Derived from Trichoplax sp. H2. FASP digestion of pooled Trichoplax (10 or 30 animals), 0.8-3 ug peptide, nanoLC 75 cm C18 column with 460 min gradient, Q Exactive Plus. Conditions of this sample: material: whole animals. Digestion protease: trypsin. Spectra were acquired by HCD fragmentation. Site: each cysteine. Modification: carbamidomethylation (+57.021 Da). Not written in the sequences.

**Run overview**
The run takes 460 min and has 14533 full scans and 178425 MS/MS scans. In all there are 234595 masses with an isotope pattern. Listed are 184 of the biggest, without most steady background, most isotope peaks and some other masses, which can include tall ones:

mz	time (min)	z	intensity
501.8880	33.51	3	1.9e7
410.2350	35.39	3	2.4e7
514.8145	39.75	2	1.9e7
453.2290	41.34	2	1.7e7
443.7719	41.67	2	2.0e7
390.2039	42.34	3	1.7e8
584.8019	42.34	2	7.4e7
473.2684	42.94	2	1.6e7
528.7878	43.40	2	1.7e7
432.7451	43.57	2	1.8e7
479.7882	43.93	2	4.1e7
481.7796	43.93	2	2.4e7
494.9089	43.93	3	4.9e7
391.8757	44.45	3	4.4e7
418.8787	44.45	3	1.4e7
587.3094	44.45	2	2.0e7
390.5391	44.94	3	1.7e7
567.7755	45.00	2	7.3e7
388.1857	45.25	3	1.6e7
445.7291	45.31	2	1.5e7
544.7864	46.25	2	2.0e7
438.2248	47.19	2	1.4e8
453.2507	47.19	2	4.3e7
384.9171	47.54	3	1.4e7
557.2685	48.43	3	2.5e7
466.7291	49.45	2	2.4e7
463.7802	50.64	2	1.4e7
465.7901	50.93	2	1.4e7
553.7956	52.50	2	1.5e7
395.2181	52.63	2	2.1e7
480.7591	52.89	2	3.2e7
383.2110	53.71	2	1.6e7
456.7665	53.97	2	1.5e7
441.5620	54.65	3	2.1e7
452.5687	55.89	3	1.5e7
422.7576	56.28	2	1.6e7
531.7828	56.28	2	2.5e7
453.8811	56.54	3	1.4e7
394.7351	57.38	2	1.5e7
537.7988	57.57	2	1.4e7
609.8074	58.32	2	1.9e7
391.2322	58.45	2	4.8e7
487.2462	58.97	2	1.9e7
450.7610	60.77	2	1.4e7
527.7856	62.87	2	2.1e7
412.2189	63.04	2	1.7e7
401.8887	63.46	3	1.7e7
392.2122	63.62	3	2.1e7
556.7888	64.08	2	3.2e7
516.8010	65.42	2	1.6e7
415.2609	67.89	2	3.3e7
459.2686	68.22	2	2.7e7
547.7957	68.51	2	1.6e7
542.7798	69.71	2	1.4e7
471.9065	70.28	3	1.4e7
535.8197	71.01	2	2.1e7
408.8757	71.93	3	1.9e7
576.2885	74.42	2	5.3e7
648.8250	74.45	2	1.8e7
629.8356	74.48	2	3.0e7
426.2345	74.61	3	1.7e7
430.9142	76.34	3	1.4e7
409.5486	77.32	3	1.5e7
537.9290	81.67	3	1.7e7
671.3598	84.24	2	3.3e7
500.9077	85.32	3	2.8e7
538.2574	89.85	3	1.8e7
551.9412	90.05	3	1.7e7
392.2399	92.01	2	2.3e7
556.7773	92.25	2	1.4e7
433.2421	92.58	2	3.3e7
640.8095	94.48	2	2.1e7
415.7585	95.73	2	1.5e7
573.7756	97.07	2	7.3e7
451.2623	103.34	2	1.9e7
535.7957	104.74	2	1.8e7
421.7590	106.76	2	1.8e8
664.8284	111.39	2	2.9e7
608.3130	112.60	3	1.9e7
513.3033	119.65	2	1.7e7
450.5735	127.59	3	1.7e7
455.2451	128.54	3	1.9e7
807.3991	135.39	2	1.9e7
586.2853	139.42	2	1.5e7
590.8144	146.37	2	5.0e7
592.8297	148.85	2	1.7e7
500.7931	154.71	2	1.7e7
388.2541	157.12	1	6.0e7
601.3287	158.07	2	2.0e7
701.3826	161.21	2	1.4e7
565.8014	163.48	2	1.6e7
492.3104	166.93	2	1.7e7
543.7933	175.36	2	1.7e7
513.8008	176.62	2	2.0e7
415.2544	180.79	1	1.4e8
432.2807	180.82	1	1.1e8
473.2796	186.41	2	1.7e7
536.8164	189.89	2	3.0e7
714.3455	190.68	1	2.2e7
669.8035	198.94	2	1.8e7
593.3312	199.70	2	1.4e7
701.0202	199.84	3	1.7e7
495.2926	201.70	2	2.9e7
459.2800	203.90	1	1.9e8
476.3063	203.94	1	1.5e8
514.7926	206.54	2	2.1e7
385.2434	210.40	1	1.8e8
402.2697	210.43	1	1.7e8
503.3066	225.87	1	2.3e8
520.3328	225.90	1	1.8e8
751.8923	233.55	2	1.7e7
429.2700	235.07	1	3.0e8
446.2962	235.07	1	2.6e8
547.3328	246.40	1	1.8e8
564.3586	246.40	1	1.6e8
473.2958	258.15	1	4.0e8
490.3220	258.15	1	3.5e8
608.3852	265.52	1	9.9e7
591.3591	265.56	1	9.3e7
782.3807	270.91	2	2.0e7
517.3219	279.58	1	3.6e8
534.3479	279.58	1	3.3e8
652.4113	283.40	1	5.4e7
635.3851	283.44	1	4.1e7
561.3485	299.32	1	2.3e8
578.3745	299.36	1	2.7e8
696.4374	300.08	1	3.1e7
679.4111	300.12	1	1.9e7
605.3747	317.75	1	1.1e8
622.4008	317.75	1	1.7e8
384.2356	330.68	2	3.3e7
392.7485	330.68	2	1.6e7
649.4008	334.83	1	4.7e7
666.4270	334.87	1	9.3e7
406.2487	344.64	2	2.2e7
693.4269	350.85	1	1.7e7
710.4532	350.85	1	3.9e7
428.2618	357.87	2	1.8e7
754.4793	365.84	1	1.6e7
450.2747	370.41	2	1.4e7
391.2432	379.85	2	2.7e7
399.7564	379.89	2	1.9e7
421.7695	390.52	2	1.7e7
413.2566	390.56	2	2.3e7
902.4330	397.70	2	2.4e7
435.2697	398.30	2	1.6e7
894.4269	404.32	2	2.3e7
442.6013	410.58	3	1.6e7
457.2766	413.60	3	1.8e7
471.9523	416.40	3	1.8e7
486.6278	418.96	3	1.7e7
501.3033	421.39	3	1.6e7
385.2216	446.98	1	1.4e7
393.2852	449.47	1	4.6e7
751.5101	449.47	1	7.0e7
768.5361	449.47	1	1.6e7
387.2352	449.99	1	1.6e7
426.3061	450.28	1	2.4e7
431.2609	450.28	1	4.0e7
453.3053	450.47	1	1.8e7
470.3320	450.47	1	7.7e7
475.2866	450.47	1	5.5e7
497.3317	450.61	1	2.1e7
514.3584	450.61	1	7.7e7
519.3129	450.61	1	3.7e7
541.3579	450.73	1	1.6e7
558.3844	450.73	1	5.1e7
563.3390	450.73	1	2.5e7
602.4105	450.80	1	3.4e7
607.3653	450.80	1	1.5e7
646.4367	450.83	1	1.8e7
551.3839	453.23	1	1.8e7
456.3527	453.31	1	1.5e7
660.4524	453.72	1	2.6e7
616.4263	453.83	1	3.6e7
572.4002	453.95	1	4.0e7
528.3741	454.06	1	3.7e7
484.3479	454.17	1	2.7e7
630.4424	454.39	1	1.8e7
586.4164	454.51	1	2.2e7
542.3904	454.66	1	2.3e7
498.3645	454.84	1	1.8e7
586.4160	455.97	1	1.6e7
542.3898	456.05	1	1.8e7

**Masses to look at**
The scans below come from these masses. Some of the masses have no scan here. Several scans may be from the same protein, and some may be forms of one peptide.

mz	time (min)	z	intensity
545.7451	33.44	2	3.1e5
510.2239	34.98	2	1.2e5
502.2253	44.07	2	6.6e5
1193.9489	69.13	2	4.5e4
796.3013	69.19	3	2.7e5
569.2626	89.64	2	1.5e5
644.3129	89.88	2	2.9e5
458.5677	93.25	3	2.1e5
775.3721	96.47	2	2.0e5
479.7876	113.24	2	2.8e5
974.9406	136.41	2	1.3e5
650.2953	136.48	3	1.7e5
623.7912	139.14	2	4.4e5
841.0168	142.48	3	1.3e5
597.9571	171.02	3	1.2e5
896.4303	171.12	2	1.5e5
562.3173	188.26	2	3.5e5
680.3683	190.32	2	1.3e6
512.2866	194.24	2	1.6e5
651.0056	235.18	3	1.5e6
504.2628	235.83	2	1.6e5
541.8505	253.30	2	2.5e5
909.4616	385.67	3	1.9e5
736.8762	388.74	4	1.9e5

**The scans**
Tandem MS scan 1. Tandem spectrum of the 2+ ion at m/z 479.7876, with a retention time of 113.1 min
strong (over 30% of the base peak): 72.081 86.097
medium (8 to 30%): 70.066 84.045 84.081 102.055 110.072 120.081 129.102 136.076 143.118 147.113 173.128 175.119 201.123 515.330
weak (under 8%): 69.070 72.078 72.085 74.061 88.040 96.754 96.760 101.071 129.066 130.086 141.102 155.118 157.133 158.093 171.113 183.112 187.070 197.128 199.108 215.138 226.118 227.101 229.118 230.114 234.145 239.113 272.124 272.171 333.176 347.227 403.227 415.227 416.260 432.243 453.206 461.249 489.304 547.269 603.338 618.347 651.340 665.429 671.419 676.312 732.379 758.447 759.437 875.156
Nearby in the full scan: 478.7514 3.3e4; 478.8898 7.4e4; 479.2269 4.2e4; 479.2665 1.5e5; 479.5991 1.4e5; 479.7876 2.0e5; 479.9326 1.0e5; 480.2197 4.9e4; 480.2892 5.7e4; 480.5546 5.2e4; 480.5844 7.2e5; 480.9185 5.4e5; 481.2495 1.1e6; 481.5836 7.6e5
Fragment ions:
Imm-V: 72.081
Imm-Q-NH3: 84.045
Imm-L/I: 86.097
Imm-Q: 101.071
y1-NH3: 158.093
a2: 173.128
y1: 175.119
b2-H2O: 183.112
b2: 201.123
y3: 416.260
y4: 515.330
y6: 671.419
y7: 758.447
Peptide call: LSSGVVQLR [95%]

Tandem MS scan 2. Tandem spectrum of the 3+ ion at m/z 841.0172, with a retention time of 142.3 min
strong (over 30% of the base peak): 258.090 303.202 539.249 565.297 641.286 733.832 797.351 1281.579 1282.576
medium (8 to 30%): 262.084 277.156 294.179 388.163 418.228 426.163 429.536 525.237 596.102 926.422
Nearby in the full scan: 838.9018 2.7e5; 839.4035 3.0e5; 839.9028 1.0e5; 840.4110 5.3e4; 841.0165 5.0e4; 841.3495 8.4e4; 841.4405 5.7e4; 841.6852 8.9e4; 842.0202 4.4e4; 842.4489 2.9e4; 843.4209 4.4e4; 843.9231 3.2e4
Fragment ions:
b2: 262.084
y2-NH3: 277.156
y2: 294.179
int(CVQ): 388.163
y11 2+: 641.286
y7: 797.351
y11: 1281.579
y11 13C: 1282.576
Peptide call: TCSQQYCQPSPCVQGTCNAFK [60%]

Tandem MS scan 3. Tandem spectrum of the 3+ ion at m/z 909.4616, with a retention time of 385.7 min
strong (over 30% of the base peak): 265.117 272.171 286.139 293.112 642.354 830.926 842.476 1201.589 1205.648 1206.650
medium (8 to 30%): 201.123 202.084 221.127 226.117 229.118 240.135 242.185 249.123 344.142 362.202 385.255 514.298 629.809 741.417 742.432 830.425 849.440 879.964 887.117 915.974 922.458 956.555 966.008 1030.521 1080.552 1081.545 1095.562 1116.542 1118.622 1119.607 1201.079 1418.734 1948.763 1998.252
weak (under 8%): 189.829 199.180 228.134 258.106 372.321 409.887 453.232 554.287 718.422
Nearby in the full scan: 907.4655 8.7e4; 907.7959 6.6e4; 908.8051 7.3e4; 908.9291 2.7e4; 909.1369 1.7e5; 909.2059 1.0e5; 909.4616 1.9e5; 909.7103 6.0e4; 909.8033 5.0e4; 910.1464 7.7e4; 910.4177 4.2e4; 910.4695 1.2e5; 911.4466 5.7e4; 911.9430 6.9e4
Fragment ions:
b2: 201.123
y2: 272.171
y3: 385.255
y4: 514.298
y5: 642.354
y6: 741.417
y7: 842.476
y21-NH3 2+: 1080.552
y9: 1118.622
y10: 1205.648
y10 13C: 1206.650
Peptide call: SITCSVSN(deam)LAATASGVSYLTVQELPR via the M+1 peak [85%]

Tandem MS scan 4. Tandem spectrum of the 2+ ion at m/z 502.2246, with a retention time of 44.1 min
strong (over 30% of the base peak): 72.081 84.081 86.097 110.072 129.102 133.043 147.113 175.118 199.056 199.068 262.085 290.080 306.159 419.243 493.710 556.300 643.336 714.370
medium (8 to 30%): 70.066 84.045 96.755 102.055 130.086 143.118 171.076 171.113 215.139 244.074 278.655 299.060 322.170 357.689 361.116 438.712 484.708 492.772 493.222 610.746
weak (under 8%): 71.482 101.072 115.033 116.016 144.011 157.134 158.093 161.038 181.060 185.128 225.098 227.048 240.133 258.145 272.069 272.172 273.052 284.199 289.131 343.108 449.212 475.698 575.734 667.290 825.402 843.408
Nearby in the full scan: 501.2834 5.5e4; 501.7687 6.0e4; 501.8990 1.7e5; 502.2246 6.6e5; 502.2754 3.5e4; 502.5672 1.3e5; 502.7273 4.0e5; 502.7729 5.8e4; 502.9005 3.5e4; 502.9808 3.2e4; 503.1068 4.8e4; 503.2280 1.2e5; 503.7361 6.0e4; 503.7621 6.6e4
Fragment ions:
Imm-E-H2O: 84.045
Imm-L/I: 86.097
Imm-E: 102.055
Imm-H: 110.072
a1: 133.043
y1-NH3: 158.093
y1: 175.118
int(SH): 225.098
a2: 262.085
b2-H2O: 272.069
y4 2+: 278.655
y2-NH3: 289.131
b2: 290.080
y2: 306.159
y5 2+: 322.170
b3-H2O: 343.108
y6 2+: 357.689
b3: 361.116
y3: 419.243
precursor-H2O 2+: 493.222
precursor-NH3 2+: 493.710
y4: 556.300
y5: 643.336
y6: 714.370
y7-H2O: 825.402
y7: 843.408
Peptide call: CEASHLMR [99%]

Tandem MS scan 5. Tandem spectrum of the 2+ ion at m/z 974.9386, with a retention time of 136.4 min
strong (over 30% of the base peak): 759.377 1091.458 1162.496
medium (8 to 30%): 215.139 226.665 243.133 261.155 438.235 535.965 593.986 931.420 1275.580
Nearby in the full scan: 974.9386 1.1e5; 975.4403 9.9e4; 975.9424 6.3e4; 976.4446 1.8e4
Fragment ions:
a2: 215.139
b2: 243.133
y2: 261.155
y6: 759.377
y8: 931.420
y9: 1091.458
y10: 1162.496
y11: 1275.580
Peptide call: LEESNTLACGDPCQLNK [90%]

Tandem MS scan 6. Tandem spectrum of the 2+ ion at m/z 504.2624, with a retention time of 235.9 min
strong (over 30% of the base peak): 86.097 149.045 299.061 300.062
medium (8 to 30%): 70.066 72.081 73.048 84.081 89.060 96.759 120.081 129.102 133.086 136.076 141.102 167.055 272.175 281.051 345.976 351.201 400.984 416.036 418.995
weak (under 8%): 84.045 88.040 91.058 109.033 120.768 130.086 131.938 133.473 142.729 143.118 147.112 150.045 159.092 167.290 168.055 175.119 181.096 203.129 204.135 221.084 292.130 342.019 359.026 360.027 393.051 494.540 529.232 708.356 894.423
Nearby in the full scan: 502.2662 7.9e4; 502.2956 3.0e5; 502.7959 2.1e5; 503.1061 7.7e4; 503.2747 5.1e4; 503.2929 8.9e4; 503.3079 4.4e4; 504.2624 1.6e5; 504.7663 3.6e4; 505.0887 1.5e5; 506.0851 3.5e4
Fragment ions:
Imm-E-H2O: 84.045
Imm-K-NH3: 84.081
Imm-L/I: 86.097
Imm-D: 88.040
Imm-F: 120.081
y1-H2O: 129.102
y1-NH3: 130.086
y1: 147.112
Imm-W: 159.092
y2: 204.135
a2: 272.175
y3: 351.201
y6: 708.356
y7: 894.423
Peptide call: IWDLEFGK [98%]

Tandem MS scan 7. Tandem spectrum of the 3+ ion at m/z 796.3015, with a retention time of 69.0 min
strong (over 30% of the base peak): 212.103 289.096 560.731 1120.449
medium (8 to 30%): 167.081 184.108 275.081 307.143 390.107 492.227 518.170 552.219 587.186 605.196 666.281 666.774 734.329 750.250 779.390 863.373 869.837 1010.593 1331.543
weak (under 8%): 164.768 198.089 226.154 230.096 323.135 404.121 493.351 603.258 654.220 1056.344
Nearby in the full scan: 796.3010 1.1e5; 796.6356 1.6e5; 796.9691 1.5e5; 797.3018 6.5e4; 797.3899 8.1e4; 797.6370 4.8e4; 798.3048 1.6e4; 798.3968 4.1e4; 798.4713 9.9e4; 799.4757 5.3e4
Fragment ions:
int(PN-CO): 184.108
int(PN): 212.103
b2: 275.081
int(CQ): 289.096
y2: 307.143
b3: 390.107
int(CDQ): 404.121
y4: 492.227
b4: 518.170
y9-NH3 2+: 552.219
y9 2+: 560.731
b5-H2O: 587.186
y5-NH3: 603.258
b5: 605.196
y11 2+: 666.281
y6: 734.329
b6-H2O: 750.250
y7: 863.373
b8: 1056.344
y9: 1120.449
y11: 1331.543
Peptide call: NCDQSYCQPNPCENQGQCK [99%]

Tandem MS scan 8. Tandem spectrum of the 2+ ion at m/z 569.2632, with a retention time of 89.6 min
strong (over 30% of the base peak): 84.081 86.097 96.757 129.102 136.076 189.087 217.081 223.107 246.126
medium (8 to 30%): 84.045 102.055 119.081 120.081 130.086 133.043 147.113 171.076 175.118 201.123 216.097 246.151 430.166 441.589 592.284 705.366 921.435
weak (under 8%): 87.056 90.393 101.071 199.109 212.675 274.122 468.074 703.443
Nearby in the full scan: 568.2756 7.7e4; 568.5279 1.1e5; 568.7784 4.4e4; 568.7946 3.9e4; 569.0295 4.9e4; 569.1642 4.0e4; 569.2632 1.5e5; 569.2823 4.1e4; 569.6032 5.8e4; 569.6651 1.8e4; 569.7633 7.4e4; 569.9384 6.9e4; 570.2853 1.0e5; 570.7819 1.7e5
Fragment ions:
Imm-E-H2O: 84.045
Imm-L/I: 86.097
Imm-E: 102.055
Imm-C(cam): 133.043
y1: 175.118
a2: 189.087
b2: 217.081
y5: 592.284
y6: 705.366
y8: 921.435
Peptide call: SESELSIGCR [65%]

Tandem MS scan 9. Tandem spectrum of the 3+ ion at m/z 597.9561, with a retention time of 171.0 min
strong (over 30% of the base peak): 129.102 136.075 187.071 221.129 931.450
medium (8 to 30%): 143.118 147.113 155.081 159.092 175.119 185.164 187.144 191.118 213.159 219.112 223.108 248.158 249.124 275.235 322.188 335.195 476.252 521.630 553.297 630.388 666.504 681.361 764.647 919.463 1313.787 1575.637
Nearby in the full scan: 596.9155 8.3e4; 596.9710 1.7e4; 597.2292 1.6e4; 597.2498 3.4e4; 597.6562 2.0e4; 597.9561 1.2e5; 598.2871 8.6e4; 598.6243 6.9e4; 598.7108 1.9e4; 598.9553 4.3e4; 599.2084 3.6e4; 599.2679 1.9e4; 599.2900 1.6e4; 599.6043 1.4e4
Fragment ions:
y1-H2O: 129.102
Imm-Y: 136.075
y1: 147.113
int(PG): 155.081
y3-H2O 2+: 159.092
a2: 191.118
b2: 219.112
y2: 248.158
y3: 335.195
y5: 553.297
y6: 681.361
y8: 931.450
Peptide call: FANSPGSTVSYQAFSTK [90%]

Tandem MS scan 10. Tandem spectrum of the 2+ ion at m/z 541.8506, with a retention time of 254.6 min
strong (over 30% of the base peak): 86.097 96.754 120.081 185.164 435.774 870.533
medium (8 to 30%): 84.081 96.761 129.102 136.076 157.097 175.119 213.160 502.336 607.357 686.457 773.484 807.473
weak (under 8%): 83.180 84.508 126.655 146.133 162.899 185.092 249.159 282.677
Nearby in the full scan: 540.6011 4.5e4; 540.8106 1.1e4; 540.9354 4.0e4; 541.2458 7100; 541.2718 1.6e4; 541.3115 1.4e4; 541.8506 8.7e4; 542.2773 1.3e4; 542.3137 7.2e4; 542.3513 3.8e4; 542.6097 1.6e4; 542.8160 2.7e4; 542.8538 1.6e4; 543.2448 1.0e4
Fragment ions:
Imm-L/I: 86.097
int(PS-CO): 157.097
y1: 175.119
int(PS): 185.092
a2: 185.164
b2: 213.160
y8 2+: 435.774
y4: 502.336
y6: 686.457
y7: 773.484
y8: 870.533
Peptide call: VLPSALTLLR [99%]

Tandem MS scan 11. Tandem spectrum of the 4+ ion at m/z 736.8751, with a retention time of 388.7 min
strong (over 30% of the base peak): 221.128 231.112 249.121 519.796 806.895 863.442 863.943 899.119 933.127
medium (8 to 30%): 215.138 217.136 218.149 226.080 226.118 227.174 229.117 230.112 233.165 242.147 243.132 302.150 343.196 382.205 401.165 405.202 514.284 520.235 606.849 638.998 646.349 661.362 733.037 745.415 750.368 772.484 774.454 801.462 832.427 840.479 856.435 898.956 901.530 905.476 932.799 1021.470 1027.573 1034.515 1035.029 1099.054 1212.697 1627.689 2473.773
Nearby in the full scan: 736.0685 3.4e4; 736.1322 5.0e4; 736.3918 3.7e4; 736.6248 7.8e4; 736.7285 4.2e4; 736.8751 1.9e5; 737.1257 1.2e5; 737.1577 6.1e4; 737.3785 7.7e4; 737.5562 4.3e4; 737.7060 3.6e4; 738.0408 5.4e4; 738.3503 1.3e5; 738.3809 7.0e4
Fragment ions: nothing assigned
Peptide call: unassigned

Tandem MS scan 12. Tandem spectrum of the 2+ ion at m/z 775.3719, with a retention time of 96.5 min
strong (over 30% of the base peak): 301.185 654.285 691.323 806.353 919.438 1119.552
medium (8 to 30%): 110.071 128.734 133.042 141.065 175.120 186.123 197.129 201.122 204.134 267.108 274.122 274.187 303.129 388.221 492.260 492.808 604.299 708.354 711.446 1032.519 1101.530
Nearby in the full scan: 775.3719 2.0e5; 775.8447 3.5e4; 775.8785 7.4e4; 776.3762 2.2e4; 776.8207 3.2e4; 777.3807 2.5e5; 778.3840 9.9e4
Fragment ions:
b2-H2O: 141.065
y2-H2O: 186.123
int(SI): 201.122
y2: 204.134
y3: 301.185
b4: 303.129
y4: 388.221
y6: 604.299
y7: 691.323
y8: 806.353
y9: 919.438
y10: 1032.519
y11-H2O: 1101.530
y11: 1119.552
Peptide call: GTGSQSILDSSESPGK [99%]

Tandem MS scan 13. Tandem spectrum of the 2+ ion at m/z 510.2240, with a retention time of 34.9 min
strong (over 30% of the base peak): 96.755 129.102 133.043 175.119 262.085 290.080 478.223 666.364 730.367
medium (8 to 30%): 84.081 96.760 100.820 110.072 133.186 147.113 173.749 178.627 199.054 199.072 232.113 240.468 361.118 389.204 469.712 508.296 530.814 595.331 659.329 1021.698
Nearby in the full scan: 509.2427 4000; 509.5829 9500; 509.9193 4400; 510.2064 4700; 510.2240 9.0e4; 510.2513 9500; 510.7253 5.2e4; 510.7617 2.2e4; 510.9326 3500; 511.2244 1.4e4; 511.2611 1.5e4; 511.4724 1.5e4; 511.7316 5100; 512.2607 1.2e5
Compared with scan 4, this peptide measures about 16.00 Da heavier. Recurring here: that scan's b2, b3 and y1. Moved by the same mass: scan 4's y5 to 659.329, y6 to 730.367.
Fragment ions:
Imm-H: 110.072
a1: 133.043
y1: 175.119
a2: 262.085
b2: 290.080
b3: 361.118
precursor-CH4SO 2+: 478.223
y4-CH4SO: 508.296
y5-CH4SO: 595.331
y5: 659.329
y6-CH4SO: 666.364
y6: 730.367
Peptide call: CEASHLM(ox)R [90%]

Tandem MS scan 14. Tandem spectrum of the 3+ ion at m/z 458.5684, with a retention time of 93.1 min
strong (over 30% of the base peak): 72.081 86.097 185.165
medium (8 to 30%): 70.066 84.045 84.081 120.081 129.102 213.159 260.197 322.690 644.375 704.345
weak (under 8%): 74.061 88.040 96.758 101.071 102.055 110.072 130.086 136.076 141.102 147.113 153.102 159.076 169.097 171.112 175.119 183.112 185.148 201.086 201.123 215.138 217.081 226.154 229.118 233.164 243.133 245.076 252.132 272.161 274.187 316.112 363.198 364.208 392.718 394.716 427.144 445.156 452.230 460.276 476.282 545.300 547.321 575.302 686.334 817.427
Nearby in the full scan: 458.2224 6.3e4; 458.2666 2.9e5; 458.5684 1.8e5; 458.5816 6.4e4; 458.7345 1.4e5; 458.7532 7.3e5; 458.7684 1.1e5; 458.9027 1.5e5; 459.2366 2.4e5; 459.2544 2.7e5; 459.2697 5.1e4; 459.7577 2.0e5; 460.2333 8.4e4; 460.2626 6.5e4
Fragment ions:
Imm-V: 72.081
Imm-E-H2O: 84.045
Imm-K-NH3: 84.081
Imm-L/I: 86.097
Imm-D: 88.040
Imm-E: 102.055
y1: 175.119
a2: 201.123
b2: 229.118
y2: 274.187
y7 2+: 394.716
y8 2+: 452.230
Peptide call: LDELDADKAEVR [30%]
Probably co-isolated: LGTPALTSR/2 at m/z 458.27, with b2 171.112, b3 272.161, y3 363.198, y4 476.282, y5 547.321, y6 644.375

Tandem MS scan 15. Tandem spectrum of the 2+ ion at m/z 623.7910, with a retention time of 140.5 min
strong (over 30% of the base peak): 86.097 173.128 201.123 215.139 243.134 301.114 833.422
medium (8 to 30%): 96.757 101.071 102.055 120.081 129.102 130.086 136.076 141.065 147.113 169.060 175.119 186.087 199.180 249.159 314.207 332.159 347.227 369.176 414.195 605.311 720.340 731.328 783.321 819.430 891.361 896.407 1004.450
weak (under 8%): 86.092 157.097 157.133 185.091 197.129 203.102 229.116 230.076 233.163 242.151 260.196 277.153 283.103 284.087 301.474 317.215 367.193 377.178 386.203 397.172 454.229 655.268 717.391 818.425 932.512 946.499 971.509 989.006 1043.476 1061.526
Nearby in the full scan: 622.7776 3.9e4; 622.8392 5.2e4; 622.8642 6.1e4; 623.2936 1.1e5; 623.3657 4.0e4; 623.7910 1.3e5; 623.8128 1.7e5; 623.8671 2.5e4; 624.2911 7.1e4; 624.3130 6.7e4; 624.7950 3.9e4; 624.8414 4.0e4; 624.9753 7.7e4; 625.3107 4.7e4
Fragment ions:
Imm-L/I: 86.097
Imm-E: 102.055
y1-H2O: 129.102
y1-NH3: 130.086
Imm-Y: 136.076
y1: 147.113
a2: 215.139
b2: 243.134
y3: 367.193
y4: 454.229
y6: 731.328
y7: 891.361
y8: 1004.450
Peptide call: LELCNYSGYK [99%]
Probably co-isolated: ANDLIDEESIK/2 at m/z 623.81, with b2 186.087, y2 260.196, b3 301.114, y3 347.227, b4 414.195, y5 605.311, y6 720.340, y7 833.422

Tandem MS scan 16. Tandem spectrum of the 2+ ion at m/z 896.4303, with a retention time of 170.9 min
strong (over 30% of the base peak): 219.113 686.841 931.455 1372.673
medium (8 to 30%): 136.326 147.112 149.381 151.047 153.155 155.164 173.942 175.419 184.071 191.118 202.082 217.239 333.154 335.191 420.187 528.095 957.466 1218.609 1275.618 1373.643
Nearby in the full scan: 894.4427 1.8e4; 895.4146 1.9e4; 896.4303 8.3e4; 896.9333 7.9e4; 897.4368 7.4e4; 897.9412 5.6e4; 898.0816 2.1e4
Same neutral mass as scan 9, at another charge and at about the same time. Recurring here: scan 9's b2, y1, y3 and y8.
Fragment ions:
y1: 147.112
int(NS-H2O): 184.071
a2: 191.118
int(NS): 202.082
b2: 219.113
b3: 333.154
y3: 335.191
b4: 420.187
y13 2+: 686.841
y8: 931.455
y11: 1218.609
y12: 1275.618
y13: 1372.673
Peptide call: FANSPGSTVSYQAFSTK [99%]

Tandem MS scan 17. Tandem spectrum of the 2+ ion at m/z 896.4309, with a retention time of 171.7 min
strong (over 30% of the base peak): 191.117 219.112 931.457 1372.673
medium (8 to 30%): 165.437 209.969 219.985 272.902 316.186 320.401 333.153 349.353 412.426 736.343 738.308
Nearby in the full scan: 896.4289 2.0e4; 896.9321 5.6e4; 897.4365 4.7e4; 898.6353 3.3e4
Same precursor as scan 16. Recurring here: that scan's b2, b3, y8 and y13.
Fragment ions:
a2: 191.117
b2: 219.112
b3: 333.153
y8: 931.457
y13: 1372.673
Peptide call: FANSPGSTVSYQAFSTK [90%]

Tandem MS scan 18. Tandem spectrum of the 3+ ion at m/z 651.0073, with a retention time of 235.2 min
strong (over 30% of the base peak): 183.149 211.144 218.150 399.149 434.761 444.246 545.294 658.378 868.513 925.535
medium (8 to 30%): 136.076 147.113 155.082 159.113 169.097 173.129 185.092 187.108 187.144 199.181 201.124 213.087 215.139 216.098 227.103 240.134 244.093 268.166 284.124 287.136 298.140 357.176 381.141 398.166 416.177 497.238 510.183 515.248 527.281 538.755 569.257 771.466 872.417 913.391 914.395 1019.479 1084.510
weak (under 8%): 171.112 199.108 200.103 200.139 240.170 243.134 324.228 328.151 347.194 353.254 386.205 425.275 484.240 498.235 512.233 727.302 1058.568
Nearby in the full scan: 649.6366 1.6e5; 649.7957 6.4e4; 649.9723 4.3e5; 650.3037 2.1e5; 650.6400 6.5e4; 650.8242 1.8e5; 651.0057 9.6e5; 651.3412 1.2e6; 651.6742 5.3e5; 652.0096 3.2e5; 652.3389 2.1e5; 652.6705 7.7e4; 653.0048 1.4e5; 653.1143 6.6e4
Fragment ions: nothing assigned
Peptide call: no peptide assigned

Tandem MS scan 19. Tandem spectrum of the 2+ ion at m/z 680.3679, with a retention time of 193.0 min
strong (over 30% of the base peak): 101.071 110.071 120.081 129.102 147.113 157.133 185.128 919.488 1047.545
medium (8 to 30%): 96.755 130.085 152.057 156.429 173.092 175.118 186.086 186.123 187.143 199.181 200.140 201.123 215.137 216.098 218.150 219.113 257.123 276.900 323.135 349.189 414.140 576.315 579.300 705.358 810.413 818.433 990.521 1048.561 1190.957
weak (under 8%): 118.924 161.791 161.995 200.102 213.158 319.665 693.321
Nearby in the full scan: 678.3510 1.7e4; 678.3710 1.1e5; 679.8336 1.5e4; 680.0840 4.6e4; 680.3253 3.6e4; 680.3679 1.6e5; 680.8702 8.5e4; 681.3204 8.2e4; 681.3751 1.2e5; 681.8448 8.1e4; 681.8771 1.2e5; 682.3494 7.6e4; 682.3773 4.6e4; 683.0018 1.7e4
Fragment ions:
Imm-Q: 101.071
y1-H2O: 129.102
y1-NH3: 130.085
y1: 147.113
a2: 157.133
int(AT): 173.092
b2: 185.128
int(QG): 186.086
int(TL-CO): 187.143
y2-H2O: 200.140
y2-NH3: 201.123
int(TL): 215.137
y2: 218.150
int(QGA): 257.123
y3: 349.189
y5: 576.315
y11-H2O 2+: 579.300
y6: 705.358
y8: 919.488
y9: 990.521
y10: 1047.545
Peptide call: AIQGATLENIMAK [99%]

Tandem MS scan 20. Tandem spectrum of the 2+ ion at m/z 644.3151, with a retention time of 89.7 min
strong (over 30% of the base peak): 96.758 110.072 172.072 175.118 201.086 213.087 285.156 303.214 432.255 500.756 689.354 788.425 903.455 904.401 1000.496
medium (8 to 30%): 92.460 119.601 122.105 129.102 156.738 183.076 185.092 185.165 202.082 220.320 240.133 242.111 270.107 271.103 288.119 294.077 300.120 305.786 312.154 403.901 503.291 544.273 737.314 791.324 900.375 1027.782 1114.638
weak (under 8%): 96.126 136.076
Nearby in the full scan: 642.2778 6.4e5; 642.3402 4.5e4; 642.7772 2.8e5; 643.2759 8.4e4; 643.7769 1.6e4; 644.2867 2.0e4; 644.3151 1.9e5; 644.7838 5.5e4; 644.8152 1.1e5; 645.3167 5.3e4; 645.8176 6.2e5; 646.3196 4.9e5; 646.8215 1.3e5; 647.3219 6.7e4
Fragment ions:
y1: 175.118
b2-H2O: 183.076
int(SP): 185.092
b2: 201.086
int(PD): 213.087
b3-H2O: 270.107
b3: 288.119
int(SPD): 300.120
int(PDV): 312.154
y9 2+: 500.756
y4: 503.291
y10 2+: 544.273
y6: 689.354
y7: 788.425
y8: 903.455
y9: 1000.496
Peptide call: EASPDVGETNLR [99%]

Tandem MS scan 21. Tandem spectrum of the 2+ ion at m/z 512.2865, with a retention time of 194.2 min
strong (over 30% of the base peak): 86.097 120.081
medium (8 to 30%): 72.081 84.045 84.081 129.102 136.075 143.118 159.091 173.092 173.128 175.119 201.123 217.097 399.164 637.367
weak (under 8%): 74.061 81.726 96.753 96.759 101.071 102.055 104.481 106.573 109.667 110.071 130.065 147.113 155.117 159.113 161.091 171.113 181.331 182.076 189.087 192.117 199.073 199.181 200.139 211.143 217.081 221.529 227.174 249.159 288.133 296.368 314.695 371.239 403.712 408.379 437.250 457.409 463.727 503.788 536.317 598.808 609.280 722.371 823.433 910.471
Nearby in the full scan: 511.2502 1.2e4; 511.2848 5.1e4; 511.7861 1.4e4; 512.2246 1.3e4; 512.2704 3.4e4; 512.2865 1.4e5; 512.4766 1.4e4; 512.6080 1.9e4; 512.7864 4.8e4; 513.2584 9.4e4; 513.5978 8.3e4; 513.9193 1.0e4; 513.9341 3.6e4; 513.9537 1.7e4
Fragment ions:
Imm-V: 72.081
Imm-T: 74.061
Imm-L/I: 86.097
Imm-Y: 136.075
Imm-W: 159.091
a2: 173.128
y1: 175.119
b2: 201.123
int(WT): 288.133
y6-NH3 2+: 403.712
y3: 437.250
y4: 536.317
y5: 637.367
y6: 823.433
y7: 910.471
Peptide call: ISWTVVYR [99%]

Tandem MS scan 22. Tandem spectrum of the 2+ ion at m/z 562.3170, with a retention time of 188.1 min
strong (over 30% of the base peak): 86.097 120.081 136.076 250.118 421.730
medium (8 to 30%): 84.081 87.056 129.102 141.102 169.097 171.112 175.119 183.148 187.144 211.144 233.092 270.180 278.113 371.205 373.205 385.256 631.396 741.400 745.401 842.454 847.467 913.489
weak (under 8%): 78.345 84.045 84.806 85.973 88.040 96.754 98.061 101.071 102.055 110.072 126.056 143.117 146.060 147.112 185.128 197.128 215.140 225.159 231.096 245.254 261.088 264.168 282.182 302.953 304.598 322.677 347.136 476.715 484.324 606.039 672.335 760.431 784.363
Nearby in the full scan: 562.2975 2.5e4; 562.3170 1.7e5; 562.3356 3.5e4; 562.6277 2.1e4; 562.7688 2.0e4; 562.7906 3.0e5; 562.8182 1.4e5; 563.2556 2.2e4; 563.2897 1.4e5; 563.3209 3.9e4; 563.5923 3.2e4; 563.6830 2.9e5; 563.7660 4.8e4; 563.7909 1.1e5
Fragment ions:
Imm-L/I: 86.097
int(PA-CO): 141.102
int(PA): 169.097
y1: 175.119
a2: 183.148
b2: 211.144
b3-H2O: 264.168
b3: 282.182
y6 2+: 373.205
y7 2+: 421.730
y6: 745.401
y7: 842.454
y8: 913.489
Peptide call: LPAPPLCSLR [90%]
Probably co-isolated: NYSEFVPLR/2 at m/z 562.79, with b2 278.113, y3 385.256, y4 484.324, y5 631.396, y6 760.431, y7 847.467

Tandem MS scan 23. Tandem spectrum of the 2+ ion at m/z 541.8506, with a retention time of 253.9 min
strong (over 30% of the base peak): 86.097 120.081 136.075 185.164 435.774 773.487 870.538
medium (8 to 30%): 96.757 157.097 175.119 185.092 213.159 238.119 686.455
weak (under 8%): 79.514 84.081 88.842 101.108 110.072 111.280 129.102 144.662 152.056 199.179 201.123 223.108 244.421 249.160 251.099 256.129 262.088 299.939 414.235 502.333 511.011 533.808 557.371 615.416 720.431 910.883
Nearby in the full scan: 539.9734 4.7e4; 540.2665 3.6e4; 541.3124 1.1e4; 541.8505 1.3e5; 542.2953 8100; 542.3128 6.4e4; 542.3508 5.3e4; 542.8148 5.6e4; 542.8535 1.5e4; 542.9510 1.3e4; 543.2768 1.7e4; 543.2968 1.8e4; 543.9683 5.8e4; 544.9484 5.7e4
The same precursor as scan 10. Recurring here: scan 10's b2, y1, y4, y6, y7, y8 and y8 2+.
Fragment ions:
Imm-L/I: 86.097
int(PS-CO): 157.097
y1: 175.119
int(PS): 185.092
a2: 185.164
b2: 213.159
int(PSA-H2O): 238.119
int(PSA): 256.129
y8 2+: 435.774
y4: 502.333
y5: 615.416
y6: 686.455
y7: 773.487
y8: 870.538
Peptide call: VLPSALTLLR [99%]

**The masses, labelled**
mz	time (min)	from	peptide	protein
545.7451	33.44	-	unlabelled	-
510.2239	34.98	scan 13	CEASHLM(ox)R	Large ribosomal subunit protein eL24 (B3RY96)
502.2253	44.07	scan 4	CEASHLMR	Large ribosomal subunit protein eL24 (B3RY96)
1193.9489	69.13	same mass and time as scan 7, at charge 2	NCDQSYCQPNPCENQGQCK	Uncharacterized protein (B3RRK3)
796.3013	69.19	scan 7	NCDQSYCQPNPCENQGQCK	Uncharacterized protein (B3RRK3)
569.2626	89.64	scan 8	SESELSIGCR (uncertain)	Ceramide transfer protein (B3RS51), if the peptide is right
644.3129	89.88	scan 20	EASPDVGETNLR	Ceramide transfer protein (B3RS51)
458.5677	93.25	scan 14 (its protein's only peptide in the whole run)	LDELDADKAEVR (only a guess)	ATP-binding cassette sub-family F member 2 (B3RQW3), if the peptide is right (rests on one peptide)
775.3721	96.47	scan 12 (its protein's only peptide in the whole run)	GTGSQSILDSSESPGK	Dynein axonemal intermediate chain 4 (B3S4S9) (rests on one peptide)
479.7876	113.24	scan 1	LSSGVVQLR	Uncharacterized protein (B3RRK3)
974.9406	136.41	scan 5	LEESNTLACGDPCQLNK	Uncharacterized protein (B3RRK3)
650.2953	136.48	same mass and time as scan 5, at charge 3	LEESNTLACGDPCQLNK	Uncharacterized protein (B3RRK3)
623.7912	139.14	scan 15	LELCNYSGYK	Large ribosomal subunit protein eL24 (B3RY96)
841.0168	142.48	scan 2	TCSQQYCQPSPCVQGTCNAFK (uncertain)	Uncharacterized protein (B3RRK3), if the peptide is right
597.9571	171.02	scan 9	FANSPGSTVSYQAFSTK	Uncharacterized protein (B3RRK3)
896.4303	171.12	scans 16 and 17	FANSPGSTVSYQAFSTK	Uncharacterized protein (B3RRK3)
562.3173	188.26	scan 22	LPAPPLCSLR	Uncharacterized protein (B3RRK3)
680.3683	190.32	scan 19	AIQGATLENIMAK	Large ribosomal subunit protein eL24 (B3RY96)
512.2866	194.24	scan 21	ISWTVVYR	Large ribosomal subunit protein eL24 (B3RY96)
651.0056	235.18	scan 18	unlabelled	-
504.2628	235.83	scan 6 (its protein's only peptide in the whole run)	IWDLEFGK	Uncharacterized protein (B3RI17) (rests on one peptide)
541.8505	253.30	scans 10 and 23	VLPSALTLLR	Uncharacterized protein (B3RRK3)
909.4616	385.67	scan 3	SITCSVSN(deam)LAATASGVSYLTVQELPR via the M+1 peak	Uncharacterized protein (B3RRK3)
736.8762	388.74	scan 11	unlabelled	-

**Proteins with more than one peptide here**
- Scans 1, 3, 5, 7, 9, 10, 16, 17, 22 and 23: 7 peptides of Uncharacterized protein (TRIADDRAFT_54273, B3RRK3, Trichoplax adhaerens). These scans cover residues 171-180, 218-236, 410-419, 469-494, 589-605, 772-788 and 926-934 of its 1046 residues. Scan 2 may belong here too.
- Scans 4, 13, 15, 19 and 21: 4 peptides of Large ribosomal subunit protein eL24 (TRIADDRAFT_63955, B3RY96, Trichoplax adhaerens). These scans cover residues 3-12, 36-43, 49-56 and 81-93 of its 150 residues.